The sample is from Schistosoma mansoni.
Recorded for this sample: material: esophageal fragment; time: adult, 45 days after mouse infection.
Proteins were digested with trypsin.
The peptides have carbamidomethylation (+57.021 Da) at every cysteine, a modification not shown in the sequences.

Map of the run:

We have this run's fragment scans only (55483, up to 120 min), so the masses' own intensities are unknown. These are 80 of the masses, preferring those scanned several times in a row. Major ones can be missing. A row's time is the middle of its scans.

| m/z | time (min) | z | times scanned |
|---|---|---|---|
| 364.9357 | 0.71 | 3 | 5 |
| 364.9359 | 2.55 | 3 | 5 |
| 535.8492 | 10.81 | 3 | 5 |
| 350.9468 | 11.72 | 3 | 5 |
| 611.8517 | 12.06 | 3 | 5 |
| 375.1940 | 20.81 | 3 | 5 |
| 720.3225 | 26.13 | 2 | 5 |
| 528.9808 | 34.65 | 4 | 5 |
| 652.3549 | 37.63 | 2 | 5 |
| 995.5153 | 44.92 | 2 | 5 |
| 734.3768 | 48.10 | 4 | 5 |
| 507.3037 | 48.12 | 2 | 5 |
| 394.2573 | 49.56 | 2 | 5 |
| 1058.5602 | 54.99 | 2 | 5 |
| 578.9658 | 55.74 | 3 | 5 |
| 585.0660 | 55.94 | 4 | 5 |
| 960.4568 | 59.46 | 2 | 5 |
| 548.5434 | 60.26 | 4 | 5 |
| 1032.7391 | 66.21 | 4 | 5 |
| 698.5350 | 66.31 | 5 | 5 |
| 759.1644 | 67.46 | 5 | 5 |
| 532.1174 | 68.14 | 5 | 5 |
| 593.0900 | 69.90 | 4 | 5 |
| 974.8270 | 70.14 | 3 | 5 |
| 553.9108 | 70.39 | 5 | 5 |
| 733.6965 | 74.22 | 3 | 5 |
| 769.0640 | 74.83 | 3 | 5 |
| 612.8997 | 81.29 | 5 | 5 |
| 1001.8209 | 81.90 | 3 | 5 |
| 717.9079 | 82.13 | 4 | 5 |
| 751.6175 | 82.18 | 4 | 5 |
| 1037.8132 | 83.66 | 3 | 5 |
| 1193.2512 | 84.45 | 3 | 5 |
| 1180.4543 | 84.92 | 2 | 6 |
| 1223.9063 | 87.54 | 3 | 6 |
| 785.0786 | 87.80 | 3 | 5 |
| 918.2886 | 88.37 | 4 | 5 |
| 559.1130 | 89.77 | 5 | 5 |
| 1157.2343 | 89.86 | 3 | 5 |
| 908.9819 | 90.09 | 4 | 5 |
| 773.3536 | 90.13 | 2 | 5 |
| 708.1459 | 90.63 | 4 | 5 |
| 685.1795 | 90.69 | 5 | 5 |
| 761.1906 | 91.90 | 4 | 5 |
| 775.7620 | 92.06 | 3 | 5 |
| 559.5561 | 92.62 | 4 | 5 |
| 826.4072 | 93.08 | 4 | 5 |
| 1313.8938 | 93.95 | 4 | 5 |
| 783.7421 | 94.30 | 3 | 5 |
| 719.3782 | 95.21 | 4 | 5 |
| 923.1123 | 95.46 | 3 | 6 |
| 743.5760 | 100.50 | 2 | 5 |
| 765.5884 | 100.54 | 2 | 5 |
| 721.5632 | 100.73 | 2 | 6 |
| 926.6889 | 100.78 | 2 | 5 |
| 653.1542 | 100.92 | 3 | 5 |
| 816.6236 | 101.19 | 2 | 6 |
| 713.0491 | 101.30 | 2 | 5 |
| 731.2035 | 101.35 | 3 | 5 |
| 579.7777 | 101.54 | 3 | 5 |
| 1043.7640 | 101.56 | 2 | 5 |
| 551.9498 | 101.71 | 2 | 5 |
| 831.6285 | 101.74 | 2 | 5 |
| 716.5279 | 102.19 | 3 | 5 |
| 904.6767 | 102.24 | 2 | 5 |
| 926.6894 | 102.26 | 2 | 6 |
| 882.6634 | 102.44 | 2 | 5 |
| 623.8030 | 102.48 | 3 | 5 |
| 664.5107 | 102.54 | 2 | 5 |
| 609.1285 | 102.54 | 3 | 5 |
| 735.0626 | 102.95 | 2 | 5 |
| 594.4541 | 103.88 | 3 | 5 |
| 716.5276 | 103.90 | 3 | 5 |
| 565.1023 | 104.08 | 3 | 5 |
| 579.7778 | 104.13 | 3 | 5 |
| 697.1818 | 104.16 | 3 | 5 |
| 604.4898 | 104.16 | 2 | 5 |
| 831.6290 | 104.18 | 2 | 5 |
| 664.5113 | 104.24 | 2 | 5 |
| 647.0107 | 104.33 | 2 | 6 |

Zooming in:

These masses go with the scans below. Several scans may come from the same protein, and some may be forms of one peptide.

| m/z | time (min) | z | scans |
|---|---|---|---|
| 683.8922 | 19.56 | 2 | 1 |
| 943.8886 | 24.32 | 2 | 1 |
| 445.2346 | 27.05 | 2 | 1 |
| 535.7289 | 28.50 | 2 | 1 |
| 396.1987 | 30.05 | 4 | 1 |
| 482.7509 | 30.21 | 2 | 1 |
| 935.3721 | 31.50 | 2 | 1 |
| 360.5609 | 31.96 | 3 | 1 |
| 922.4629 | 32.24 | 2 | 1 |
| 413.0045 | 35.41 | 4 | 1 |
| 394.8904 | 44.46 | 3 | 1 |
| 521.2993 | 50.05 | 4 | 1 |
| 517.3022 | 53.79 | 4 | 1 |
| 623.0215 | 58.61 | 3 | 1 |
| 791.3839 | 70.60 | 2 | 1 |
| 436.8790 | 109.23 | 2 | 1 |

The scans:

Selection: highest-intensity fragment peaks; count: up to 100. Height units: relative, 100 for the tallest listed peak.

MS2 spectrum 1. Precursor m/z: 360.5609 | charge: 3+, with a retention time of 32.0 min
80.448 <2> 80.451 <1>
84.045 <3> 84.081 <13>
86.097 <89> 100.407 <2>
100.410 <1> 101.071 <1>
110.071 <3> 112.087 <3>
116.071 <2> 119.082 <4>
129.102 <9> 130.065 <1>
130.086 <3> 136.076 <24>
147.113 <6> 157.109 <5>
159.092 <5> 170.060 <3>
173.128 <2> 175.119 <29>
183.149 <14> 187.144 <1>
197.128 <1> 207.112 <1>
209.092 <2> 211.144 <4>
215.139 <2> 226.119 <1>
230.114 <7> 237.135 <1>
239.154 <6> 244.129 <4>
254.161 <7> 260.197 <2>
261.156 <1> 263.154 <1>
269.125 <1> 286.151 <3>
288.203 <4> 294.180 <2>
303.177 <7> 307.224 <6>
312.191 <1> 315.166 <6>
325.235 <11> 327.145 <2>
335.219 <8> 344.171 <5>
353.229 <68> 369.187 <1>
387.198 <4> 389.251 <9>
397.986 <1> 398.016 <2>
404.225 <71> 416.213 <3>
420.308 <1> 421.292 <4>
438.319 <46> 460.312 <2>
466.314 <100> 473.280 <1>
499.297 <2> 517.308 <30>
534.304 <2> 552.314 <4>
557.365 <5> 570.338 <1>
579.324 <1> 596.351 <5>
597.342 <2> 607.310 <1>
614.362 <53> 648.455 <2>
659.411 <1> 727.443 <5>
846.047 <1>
Likeliest peptide: RPVLPITQR
Confidence: 99%
Assignments:
ion	m/z
y1	175.119
y2	303.177
y3	404.225
y4	517.308
y5	614.362
y6	727.443
b2	254.161
b3	353.229
b4	466.314
b7²⁺	389.251
y1-H2O	157.109
y2-NH3	286.151
y3-NH3	387.198
y4-H2O	499.297
y5-H2O	596.351
b2-NH3	237.135
b3-H2O	335.219
a3	325.235
a4	438.319
internal-LP-CO	183.149
internal-IT-CO	187.144
internal-PV	197.128
internal-LP	211.144
internal-IT	215.139
internal-TQ	230.114
internal-PIT-H2O	294.180
internal-PIT	312.191
Q-NH3 immonium	84.045
L/I immonium	86.097
Q immonium	101.071
R-NH3 immonium	112.087

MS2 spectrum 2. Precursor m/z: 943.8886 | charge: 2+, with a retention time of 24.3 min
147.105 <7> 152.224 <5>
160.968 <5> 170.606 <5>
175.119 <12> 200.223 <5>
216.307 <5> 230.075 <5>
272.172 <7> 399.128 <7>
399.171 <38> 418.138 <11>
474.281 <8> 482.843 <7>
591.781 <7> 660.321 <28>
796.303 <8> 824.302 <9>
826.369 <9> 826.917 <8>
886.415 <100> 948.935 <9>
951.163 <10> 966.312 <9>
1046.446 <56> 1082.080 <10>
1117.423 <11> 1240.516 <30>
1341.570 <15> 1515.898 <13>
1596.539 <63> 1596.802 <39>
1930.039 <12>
Likeliest peptide: QCEQTGHCPEGGANWR
Confidence: 90%
Assignments:
ion	m/z
y1	175.119
y6	660.321
y8	886.415
y9	1046.446
y11	1240.516
y12	1341.570
b3	418.138
b7-NH3	824.302

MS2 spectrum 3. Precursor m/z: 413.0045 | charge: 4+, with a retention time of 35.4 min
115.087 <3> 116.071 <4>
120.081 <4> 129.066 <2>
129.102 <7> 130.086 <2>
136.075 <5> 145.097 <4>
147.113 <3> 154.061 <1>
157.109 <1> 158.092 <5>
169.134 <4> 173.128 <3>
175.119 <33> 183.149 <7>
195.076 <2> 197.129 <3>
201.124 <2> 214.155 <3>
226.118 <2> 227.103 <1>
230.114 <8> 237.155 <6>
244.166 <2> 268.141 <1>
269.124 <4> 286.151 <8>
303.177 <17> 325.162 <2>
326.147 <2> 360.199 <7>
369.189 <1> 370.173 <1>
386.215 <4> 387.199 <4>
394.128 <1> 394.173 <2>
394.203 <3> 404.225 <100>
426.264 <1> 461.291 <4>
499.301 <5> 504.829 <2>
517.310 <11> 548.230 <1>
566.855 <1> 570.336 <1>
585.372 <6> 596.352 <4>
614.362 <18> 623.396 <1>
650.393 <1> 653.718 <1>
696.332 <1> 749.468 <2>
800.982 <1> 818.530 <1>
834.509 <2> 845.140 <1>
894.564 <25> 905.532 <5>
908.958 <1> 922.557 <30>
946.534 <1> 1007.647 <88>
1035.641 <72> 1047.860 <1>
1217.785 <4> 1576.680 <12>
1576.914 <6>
Compared with scan 1, the neutral mass is about 569.33 Da heavier. The peaks in common include scan 1's y1, y2, y3, y4 and y5. Shifted by that mass: scan 1's b3 to 922.557 (b8 here), b4 to 1035.641 (b9 here).
Likeliest peptide: ATQLRRPVLPITQR
Confidence: 99%
Assignments:
ion	m/z
y1	175.119
y2	303.177
y3	404.225
y4	517.310
y5	614.362
b5	570.336
b8	922.557
b9	1035.641
b10²⁺	566.855
b11²⁺	623.396
y1-H2O	157.109
y1-NH3	158.092
y2-NH3	286.151
y3-H2O	386.215
y3-NH3	387.199
y4-H2O	499.301
y5-H2O	596.352
b8-NH3	905.532
a2	145.097
a8	894.564
a9	1007.647
internal-PV-CO	169.134
internal-PV	197.129
internal-TQ	230.114

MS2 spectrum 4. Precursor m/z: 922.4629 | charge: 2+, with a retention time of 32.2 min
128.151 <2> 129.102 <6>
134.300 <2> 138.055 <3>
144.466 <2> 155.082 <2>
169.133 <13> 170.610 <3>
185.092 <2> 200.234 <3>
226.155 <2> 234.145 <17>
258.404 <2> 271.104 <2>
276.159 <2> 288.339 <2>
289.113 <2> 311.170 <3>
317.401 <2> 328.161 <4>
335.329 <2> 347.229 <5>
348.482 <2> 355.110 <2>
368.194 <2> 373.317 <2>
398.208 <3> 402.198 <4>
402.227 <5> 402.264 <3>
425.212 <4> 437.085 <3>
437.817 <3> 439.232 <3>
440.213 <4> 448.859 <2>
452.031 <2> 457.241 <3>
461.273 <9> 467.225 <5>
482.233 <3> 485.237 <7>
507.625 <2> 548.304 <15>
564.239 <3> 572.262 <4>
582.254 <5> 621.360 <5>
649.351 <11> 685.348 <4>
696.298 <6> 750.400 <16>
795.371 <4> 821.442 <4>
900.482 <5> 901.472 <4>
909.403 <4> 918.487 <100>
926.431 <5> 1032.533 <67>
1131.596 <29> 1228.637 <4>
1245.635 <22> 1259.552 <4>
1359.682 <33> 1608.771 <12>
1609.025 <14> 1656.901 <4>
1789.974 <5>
Likeliest peptide: SGSGPVNNVNPATTSNISK
Confidence: 99%
Assignments:
ion	m/z
y2	234.145
y3	347.229
y4	461.273
y5	548.304
y6	649.351
y7	750.400
y8	821.442
y9	918.487
y10	1032.533
y11	1131.596
y12	1245.635
y13	1359.682
b4	289.113
b6	485.237
b10	926.431
y1-H2O	129.102
y9-H2O	900.482
y9-NH3	901.472
b4-H2O	271.104
b6-H2O	467.225
b7-NH3	582.254
b8-NH3	696.298
b9-NH3	795.371
b10-NH3	909.403
a6	457.241
internal-GP	155.082
internal-PVN	311.170
internal-VNN	328.161
internal-GPVN	368.194
internal-SNIS	402.198
internal-PVNN	425.212

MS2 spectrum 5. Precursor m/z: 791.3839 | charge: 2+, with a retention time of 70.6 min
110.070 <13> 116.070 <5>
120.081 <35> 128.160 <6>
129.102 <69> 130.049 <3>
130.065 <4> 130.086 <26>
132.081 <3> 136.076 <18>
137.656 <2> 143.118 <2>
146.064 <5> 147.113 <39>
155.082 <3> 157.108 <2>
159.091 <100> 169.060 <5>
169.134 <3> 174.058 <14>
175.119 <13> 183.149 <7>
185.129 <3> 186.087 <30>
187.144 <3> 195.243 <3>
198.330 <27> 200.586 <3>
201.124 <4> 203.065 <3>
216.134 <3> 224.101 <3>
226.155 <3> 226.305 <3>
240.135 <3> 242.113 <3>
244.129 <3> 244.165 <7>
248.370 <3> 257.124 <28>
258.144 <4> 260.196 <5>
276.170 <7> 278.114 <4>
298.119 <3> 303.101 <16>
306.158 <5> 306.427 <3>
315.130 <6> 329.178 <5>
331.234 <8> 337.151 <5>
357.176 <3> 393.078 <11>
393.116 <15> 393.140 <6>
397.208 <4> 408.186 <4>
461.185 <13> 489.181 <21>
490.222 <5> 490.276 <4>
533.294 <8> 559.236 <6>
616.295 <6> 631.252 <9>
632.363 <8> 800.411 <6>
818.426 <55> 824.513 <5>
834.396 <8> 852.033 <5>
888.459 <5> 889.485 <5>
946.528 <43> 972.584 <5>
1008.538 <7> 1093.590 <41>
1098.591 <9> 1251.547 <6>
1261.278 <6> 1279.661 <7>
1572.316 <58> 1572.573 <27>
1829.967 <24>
Likeliest peptide: [Acetyl]-MEWFKGEVSDAIK
Confidence: 99%
Assignments:
ion	m/z
y1	147.113
y2	260.196
y3	331.234
y5	533.294
y6	632.363
y8	818.426
y9	946.528
y10	1093.590
y11	1279.661
b1	174.058
b2	303.101
b3	489.181
b10	1251.547
y1-H2O	129.102
y1-NH3	130.086
y8-H2O	800.411
a1	146.064
a3	461.185
internal-AI	185.129
internal-SD	203.065
internal-FK	276.170
F immonium	120.081
W immonium	159.091

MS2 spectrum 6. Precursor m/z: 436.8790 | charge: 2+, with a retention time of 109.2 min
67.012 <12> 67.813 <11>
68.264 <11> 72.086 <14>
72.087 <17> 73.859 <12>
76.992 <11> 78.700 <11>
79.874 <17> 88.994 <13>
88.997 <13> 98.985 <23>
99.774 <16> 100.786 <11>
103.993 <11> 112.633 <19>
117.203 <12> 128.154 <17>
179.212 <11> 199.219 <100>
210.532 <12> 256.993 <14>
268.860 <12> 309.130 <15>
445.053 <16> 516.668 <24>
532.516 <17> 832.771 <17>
Likeliest peptide: unknown

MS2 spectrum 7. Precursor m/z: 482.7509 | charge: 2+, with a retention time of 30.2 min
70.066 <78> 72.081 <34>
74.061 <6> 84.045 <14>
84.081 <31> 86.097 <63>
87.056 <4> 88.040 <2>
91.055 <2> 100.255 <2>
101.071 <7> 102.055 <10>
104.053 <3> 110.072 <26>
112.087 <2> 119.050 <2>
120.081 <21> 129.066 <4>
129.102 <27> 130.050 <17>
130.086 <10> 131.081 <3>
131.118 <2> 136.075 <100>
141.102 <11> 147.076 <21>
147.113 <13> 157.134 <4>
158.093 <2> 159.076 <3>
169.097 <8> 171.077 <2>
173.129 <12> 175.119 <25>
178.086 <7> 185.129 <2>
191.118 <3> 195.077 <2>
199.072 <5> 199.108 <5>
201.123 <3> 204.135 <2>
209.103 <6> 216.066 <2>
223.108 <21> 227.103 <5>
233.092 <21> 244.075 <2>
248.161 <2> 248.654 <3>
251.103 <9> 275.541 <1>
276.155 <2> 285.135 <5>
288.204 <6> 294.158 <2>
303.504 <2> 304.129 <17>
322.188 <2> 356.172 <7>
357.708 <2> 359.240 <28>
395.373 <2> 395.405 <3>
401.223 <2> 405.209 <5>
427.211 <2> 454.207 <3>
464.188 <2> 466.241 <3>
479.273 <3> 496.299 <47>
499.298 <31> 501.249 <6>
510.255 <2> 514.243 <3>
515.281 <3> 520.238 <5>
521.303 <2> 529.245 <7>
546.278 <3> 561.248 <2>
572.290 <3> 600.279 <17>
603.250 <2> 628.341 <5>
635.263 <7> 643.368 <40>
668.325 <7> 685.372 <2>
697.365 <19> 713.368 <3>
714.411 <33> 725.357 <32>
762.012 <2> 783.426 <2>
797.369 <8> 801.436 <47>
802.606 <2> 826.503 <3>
Likeliest peptide: YSAFHAIR
Confidence: 90%
Assignments:
ion	m/z
y1	175.119
y2	288.204
y3	359.240
y4	496.299
y4²⁺	248.654
y5	643.368
y5²⁺	322.188
y6	714.411
y6²⁺	357.708
y7	801.436
y7²⁺	401.223
b2	251.103
y1-NH3	158.093
y4-NH3	479.273
y7-H2O	783.426
b2-H2O	233.092
b3-H2O	304.129
a2	223.108
internal-SA-CO	131.081
internal-AI-CO	157.134
internal-SA	159.076
internal-AI	185.129
internal-HA	209.103
internal-FH	285.135
internal-AFH	356.172
internal-AFHA	427.211
L/I immonium	86.097
H immonium	110.072
R-NH3 immonium	112.087
F immonium	120.081
Y immonium	136.075
Probable second peptide in the scan: GVHGLSYVDDGSGGK, 3+, precursor 483.23. Ions: y1 147.113, y2 204.135, b3 294.158, y5 405.209, y6 520.238, y7 635.263

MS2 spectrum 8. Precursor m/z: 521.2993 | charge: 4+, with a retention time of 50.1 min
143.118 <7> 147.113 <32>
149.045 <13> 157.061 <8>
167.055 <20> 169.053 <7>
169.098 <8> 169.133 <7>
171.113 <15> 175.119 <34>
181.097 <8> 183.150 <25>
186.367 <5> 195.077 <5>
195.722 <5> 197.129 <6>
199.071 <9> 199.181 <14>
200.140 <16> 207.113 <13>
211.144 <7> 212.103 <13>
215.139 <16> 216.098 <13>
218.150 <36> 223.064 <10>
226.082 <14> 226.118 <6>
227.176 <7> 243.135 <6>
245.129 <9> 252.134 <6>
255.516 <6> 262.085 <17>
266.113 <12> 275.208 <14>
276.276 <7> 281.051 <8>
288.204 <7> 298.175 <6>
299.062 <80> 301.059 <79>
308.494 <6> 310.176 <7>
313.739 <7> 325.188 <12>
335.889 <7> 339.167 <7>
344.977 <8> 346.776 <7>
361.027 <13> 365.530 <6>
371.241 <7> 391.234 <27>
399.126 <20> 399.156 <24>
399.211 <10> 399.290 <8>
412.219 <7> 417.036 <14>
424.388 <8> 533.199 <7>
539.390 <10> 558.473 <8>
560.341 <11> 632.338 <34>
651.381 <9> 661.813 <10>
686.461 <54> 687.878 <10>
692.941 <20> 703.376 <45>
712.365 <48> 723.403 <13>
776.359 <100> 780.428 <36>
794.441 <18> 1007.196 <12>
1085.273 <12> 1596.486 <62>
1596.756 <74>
Likeliest peptide: AKLILFPLNPAKPQAM[Oxidation]DAK
Confidence: 90%
Assignments:
ion	m/z
y1	147.113
y2	218.150
y7	776.359
b2	200.140
b5	539.390
b6	686.461
y7-CH4SO	712.365

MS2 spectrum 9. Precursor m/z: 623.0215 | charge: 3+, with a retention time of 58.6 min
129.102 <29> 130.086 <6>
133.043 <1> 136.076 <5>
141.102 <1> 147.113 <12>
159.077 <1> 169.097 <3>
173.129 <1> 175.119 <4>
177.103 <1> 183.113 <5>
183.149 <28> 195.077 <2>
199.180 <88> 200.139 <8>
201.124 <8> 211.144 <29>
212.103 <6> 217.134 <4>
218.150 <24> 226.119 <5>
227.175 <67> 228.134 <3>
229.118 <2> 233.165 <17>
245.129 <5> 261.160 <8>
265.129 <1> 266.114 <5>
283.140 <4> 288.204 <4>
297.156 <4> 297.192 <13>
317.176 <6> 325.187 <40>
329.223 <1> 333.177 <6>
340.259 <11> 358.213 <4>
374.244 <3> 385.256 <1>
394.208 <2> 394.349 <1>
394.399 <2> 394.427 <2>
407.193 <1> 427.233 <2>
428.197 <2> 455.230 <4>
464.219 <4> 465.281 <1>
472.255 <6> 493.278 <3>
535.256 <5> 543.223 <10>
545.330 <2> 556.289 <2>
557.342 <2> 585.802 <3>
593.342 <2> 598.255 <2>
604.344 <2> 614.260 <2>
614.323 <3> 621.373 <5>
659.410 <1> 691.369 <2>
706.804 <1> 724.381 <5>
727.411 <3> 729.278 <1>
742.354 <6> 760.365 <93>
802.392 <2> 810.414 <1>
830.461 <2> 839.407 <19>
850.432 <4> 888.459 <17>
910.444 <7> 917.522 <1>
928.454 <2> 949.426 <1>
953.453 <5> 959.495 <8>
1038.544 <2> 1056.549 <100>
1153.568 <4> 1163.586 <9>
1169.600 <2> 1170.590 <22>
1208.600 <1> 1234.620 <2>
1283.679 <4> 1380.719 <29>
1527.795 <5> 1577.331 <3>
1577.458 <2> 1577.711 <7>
Likeliest peptide: LILFPLNPAKPQAMDAK
Confidence: 99%
Assignments:
ion	m/z
y1	147.113
y2	218.150
y3	333.177
y4	464.219
y5	535.256
y7	760.365
y8	888.459
y9	959.495
y10	1056.549
y11	1170.590
y11²⁺	585.802
y12	1283.679
y13	1380.719
y14	1527.795
b2	227.175
b3	340.259
y1-H2O	129.102
y1-NH3	130.086
y2-H2O	200.139
y2-NH3	201.124
y7-H2O	742.354
y10-H2O	1038.544
y11-NH3	1153.568
a2	199.180
internal-PA-CO	141.102
internal-PA	169.097
internal-PL-CO	183.149
internal-PL	211.144
internal-NP	212.103
internal-FP-CO	217.134
internal-PQ	226.119
internal-LN	228.134
internal-LF-CO	233.165
internal-FP	245.129
internal-LF	261.160
internal-NPA	283.140
internal-PQA	297.156
internal-PAK	297.192
internal-PLN	325.187
internal-LFP	358.213
internal-ILF	374.244
internal-PQAM	428.197
internal-FPLN	472.255
internal-PLNPA	493.278
internal-PQAMD	543.223
internal-PAKPQA	593.342
internal-PQAMDA	614.260
internal-PLNPAK	621.373

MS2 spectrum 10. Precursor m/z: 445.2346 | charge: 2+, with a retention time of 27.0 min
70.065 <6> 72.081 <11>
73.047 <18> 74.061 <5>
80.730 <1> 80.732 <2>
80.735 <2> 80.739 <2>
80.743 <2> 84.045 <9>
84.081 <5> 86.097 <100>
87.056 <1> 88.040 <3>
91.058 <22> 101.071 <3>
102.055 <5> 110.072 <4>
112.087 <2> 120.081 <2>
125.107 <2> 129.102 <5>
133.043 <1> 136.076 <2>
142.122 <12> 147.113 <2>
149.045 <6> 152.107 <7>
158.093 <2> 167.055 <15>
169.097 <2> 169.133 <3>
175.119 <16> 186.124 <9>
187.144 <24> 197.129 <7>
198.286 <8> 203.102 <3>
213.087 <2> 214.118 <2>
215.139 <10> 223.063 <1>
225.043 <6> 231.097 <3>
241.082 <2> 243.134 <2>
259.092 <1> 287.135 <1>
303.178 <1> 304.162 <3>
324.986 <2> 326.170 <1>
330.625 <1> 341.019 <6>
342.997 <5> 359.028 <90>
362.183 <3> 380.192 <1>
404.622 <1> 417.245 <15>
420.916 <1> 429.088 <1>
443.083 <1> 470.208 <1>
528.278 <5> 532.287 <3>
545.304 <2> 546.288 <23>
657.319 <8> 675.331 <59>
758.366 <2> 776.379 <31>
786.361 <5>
Likeliest peptide: LTEELER
Confidence: 99%
Assignments:
ion	m/z
y1	175.119
y2	304.162
y3	417.245
y4	546.288
y5	675.331
y6	776.379
b2	215.139
y1-NH3	158.093
y2-NH3	287.135
y4-H2O	528.278
y5-H2O	657.319
y6-H2O	758.366
b2-H2O	197.129
b3-H2O	326.170
a2	187.144
internal-TE-CO	203.102
internal-TE-H2O	213.087
internal-TE	231.097
internal-EE-H2O	241.082
internal-EL	243.134
internal-EE	259.092
T immonium	74.061
E-H2O immonium	84.045
L/I immonium	86.097
E immonium	102.055
R-NH3 immonium	112.087

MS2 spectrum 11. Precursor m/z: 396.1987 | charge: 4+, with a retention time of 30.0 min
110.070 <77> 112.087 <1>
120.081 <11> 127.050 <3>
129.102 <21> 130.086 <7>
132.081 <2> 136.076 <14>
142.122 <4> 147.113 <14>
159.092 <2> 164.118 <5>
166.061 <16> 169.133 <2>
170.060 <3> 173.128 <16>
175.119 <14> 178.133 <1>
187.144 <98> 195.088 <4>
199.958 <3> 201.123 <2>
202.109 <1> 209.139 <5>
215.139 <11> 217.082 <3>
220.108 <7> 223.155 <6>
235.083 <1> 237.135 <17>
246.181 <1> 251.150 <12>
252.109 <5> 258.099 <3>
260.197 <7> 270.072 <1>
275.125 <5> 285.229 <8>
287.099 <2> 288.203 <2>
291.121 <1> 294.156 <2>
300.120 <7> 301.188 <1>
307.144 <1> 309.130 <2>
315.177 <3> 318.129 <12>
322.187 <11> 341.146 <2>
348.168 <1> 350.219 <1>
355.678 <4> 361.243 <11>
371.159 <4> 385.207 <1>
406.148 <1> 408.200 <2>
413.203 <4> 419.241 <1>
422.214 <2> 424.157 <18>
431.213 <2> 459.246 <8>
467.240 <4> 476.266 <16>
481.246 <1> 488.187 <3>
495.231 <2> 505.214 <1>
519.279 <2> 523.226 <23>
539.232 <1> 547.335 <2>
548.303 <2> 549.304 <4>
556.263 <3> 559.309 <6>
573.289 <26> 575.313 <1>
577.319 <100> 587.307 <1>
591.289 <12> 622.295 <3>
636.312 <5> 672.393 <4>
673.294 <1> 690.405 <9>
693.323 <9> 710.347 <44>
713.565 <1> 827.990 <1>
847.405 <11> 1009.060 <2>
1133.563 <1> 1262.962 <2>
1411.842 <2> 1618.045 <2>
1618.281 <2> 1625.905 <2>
Likeliest peptide: VHGNDVLHHNHFR
Confidence: 99%
Assignments:
ion	m/z
y1	175.119
y2	322.187
y3	459.246
y4	573.289
y5	710.347
y5²⁺	355.678
y6	847.405
b2	237.135
b3	294.156
b4	408.200
b5	523.226
b6	622.295
y4-NH3	556.263
y5-NH3	693.323
b5-H2O	505.214
a2	209.139
a5	495.231
internal-GND	287.099
internal-HGN	309.130
internal-VLH	350.219
internal-HGND	424.157
H immonium	110.070
R-NH3 immonium	112.087
F immonium	120.081

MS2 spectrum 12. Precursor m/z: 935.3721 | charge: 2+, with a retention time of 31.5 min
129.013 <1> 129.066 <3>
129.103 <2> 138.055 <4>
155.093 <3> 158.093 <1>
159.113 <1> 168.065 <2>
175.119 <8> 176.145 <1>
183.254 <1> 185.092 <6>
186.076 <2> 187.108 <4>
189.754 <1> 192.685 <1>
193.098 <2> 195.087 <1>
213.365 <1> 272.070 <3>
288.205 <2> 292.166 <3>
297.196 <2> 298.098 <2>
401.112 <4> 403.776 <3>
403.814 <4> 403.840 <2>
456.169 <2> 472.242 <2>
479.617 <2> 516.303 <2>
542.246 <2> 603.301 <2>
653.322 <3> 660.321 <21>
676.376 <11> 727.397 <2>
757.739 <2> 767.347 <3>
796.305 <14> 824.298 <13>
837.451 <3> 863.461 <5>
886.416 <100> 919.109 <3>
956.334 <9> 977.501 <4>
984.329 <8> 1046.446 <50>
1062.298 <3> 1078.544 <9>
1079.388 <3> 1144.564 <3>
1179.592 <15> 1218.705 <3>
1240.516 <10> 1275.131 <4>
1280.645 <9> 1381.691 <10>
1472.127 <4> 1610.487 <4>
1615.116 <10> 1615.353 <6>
Relative to scan 2, this peptide measures about 17.03 Da lighter. Recurring here: that scan's y1, y6, y8, y9 and y11. Moved by the same mass: that scan's b3 to 401.112.
Likeliest peptide: [Gln->pyro-Glu]-QCEQTGHCPEGGANWR
Confidence: 99%
Assignments:
ion	m/z
y1	175.119
y5	603.301
y6	660.321
y8	886.416
y9	1046.446
y11	1240.516
b2	272.070
b3	401.112
b7	824.298
b8	984.329
y1-NH3	158.093
a7	796.305
a8	956.334
internal-GA	129.066
internal-GH	195.087
internal-HC	298.098
internal-TGHC	456.169
Probable second peptide in the scan: SVTTTTTTTNSSSGGVTLR, 2+, precursor 935.97. Ions: b2 187.108, y2 288.205, y9 863.461, y10 977.501, y11 1078.544, y12 1179.592, y13 1280.645, y14 1381.691

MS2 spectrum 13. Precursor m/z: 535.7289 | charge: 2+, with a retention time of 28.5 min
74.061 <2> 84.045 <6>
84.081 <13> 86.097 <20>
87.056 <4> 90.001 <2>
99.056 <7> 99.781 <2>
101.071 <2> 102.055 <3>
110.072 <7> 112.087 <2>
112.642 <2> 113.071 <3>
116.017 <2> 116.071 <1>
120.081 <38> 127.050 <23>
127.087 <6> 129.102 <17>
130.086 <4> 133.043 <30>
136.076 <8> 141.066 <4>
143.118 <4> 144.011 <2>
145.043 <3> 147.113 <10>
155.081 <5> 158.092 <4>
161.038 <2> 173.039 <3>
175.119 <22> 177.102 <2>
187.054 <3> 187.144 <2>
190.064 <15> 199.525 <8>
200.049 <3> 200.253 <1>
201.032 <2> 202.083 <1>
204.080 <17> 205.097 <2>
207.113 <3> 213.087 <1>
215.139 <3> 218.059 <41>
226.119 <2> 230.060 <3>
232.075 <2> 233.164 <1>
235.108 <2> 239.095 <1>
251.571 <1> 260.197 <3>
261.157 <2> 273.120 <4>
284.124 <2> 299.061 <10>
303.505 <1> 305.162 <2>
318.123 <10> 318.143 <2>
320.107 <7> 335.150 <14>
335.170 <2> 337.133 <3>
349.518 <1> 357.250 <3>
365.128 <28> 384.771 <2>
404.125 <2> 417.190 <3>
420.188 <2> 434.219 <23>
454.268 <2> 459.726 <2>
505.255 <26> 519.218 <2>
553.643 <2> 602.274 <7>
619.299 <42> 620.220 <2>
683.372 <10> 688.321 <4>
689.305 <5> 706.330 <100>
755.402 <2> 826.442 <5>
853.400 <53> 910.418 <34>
Likeliest peptide: CGFSNAVCR
Confidence: 99%
Assignments:
ion	m/z
y1	175.119
y2	335.150
y3	434.219
y4	505.255
y5	619.299
y6	706.330
y7	853.400
y8	910.418
b2	218.059
b3	365.128
y1-NH3	158.092
y2-NH3	318.123
y3-NH3	417.190
y5-NH3	602.274
y6-H2O	688.321
y6-NH3	689.305
b2-H2O	200.049
b6-NH3	620.220
a1	133.043
a2	190.064
a3	337.133
internal-GF-CO	177.102
internal-SN	202.083
internal-GF	205.097
internal-FS-CO	207.113
internal-FS	235.108
internal-SNA	273.120
internal-FSNA	420.188
N immonium	87.056
R-NH3 immonium	112.087
F immonium	120.081

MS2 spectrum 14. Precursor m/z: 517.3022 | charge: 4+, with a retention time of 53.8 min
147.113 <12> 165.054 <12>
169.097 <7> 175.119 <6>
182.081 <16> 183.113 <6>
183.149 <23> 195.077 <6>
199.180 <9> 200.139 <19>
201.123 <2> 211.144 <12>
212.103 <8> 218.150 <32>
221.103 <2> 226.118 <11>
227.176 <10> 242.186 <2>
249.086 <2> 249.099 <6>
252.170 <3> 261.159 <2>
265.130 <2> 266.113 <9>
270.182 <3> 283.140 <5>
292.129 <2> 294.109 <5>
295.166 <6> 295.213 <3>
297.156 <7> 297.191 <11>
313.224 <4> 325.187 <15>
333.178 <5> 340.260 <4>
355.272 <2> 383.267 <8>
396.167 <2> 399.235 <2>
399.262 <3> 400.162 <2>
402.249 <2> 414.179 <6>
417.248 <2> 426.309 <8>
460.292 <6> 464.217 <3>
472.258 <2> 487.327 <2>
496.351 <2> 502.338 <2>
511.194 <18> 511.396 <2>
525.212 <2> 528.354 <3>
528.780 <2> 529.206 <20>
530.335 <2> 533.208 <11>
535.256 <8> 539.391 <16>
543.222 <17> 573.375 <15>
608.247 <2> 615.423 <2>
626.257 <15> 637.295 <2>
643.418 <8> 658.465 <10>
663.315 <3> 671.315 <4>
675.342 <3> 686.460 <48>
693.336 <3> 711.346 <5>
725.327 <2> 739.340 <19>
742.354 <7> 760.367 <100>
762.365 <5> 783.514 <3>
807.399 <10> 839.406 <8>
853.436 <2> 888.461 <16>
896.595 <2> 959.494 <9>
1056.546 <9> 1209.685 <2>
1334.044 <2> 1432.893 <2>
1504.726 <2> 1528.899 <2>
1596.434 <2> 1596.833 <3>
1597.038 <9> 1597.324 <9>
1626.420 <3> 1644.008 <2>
Against scan 8, this peptide measures about 15.99 Da lighter. Shared peaks include that scan's b2, b5, b6, y1 and y2. Moved by the same mass: that scan's y7 to 760.367.
Likeliest peptide: AKLILFPLNPAKPQAMDAK
Confidence: 99%
Assignments:
ion	m/z
y1	147.113
y2	218.150
y3	333.178
y4	464.217
y5	535.256
y6	663.315
y7	760.367
y8	888.461
y9	959.494
y10	1056.546
y10²⁺	528.780
b2	200.139
b3	313.224
b4	426.309
b5	539.391
b6	686.460
b7	783.514
b8	896.595
y2-NH3	201.123
y7-H2O	742.354
b2-NH3	183.113
b3-H2O	295.213
a5	511.396
a6	658.465
internal-NPA	283.140
internal-PQA	297.156
internal-PAK	297.191
internal-PLN	325.187
internal-LIL	340.260
internal-KLI	355.272
internal-FPLN	472.258
internal-LILF	487.327
internal-PQAMD	543.222

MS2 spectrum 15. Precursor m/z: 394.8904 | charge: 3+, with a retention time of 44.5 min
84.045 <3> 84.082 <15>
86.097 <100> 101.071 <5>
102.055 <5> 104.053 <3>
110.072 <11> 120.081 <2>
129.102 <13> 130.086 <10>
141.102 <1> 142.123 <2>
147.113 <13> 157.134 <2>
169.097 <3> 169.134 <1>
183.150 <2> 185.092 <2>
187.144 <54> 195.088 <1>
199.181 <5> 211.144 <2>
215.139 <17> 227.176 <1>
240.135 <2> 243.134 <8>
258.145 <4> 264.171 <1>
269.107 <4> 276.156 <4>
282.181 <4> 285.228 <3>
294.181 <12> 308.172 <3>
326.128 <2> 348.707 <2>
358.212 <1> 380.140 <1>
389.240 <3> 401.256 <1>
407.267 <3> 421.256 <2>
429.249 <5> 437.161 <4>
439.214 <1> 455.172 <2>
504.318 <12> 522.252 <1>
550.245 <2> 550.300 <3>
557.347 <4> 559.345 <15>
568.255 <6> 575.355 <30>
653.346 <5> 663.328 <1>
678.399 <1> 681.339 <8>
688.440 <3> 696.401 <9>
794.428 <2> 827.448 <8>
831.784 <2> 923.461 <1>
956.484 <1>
Likeliest peptide: ILEMHGILEK
Confidence: 99%
Assignments:
ion	m/z
y1	147.113
y2	276.156
y3	389.240
y5	559.345
y6	696.401
y6²⁺	348.707
y7	827.448
y8	956.484
b2	227.176
b6	681.339
b7	794.428
y1-H2O	129.102
y1-NH3	130.086
y2-H2O	258.145
y6-H2O	678.399
b6-H2O	663.328
a2	199.181
a6	653.346
internal-HG	195.088
internal-LE-CO	215.139
internal-LE	243.134
internal-MH	269.107
internal-HGI	308.172
internal-MHG	326.128
internal-HGIL	421.256
internal-MHGI	439.214
internal-EMHG	455.172
E-H2O immonium	84.045
K-NH3 immonium	84.082
L/I immonium	86.097
E immonium	102.055
M immonium	104.053
H immonium	110.072

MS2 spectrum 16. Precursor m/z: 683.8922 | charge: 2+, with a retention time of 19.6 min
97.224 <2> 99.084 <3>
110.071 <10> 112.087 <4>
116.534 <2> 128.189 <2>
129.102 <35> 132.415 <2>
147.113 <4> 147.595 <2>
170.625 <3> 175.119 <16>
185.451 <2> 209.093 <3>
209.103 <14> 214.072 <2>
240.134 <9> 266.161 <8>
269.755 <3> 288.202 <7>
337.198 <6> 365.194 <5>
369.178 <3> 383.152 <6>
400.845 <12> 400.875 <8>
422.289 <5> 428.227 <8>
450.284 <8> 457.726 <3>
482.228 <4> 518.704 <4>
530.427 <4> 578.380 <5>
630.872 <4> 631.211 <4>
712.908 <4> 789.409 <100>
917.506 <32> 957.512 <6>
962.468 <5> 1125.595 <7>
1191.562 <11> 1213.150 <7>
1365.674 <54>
Likeliest peptide: LKAHKPTSSELR
Confidence: 90%
Assignments:
ion	m/z
y1	175.119
y2	288.202
y7	789.409
y8	917.506
y10	1125.595
b4	450.284
b5	578.380
a4	422.289
internal-AH	209.103
internal-HK	266.161
internal-KAH	337.198
H immonium	110.071
R-NH3 immonium	112.087

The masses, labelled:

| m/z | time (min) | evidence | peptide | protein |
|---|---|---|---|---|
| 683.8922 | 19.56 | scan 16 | LKAHKPTSSELR | RPL13 |
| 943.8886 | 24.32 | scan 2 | QCEQTGHCPEGGANWR | Putative DNA double-strand break repair rad50 ATPase (A0A3Q0KLU0) |
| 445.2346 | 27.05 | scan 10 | LTEELER | Glutaredoxin domain-containing protein (A0A5K4F123) |
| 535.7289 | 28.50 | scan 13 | CGFSNAVCR | Glutaredoxin domain-containing protein (A0A5K4F123) |
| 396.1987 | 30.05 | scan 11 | VHGNDVLHHNHFR | RPL13 |
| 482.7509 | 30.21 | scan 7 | YSAFHAIR | RPL13 |
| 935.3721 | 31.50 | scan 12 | [Gln->pyro-Glu]-QCEQTGHCPEGGANWR | Putative DNA double-strand break repair rad50 ATPase (A0A3Q0KLU0) |
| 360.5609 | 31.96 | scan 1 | RPVLPITQR | RPL13 |
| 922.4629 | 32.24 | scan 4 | SGSGPVNNVNPATTSNISK | UBX domain-containing protein 4 (A0A3Q0KDE0) |
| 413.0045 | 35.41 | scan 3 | ATQLRRPVLPITQR | RPL13 |
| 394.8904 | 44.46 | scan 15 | ILEMHGILEK | Glutaredoxin domain-containing protein (A0A5K4F123) |
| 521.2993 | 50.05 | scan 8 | AKLILFPLNPAKPQAM[Oxidation]DAK | RPL13 |
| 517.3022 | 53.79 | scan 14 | AKLILFPLNPAKPQAMDAK | RPL13 |
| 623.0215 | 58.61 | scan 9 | LILFPLNPAKPQAMDAK | RPL13 |
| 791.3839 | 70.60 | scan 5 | [Acetyl]-MEWFKGEVSDAIK | UBX domain-containing protein 4 (A0A3Q0KDE0) |
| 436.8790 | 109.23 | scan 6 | unknown | - |

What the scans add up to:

- Scans 1, 3, 7, 8, 9, 11, 14 and 16: 7 peptides of Large ribosomal subunit protein eL13 (RPL13, Q95043). These scans cover residues 2-14, 121-139, 146-159 and 163-182 of its 184 residues.
- Scans 4 and 5: 2 peptides of UBX domain-containing protein 4 (A0A3Q0KDE0). These scans cover residues 1-13 and 107-125 of its 486 residues.
- Scans 10, 13 and 15: 3 peptides of Glutaredoxin domain-containing protein (A0A5K4F123). These scans cover residues 84-102 and 161-167 of its 183 residues.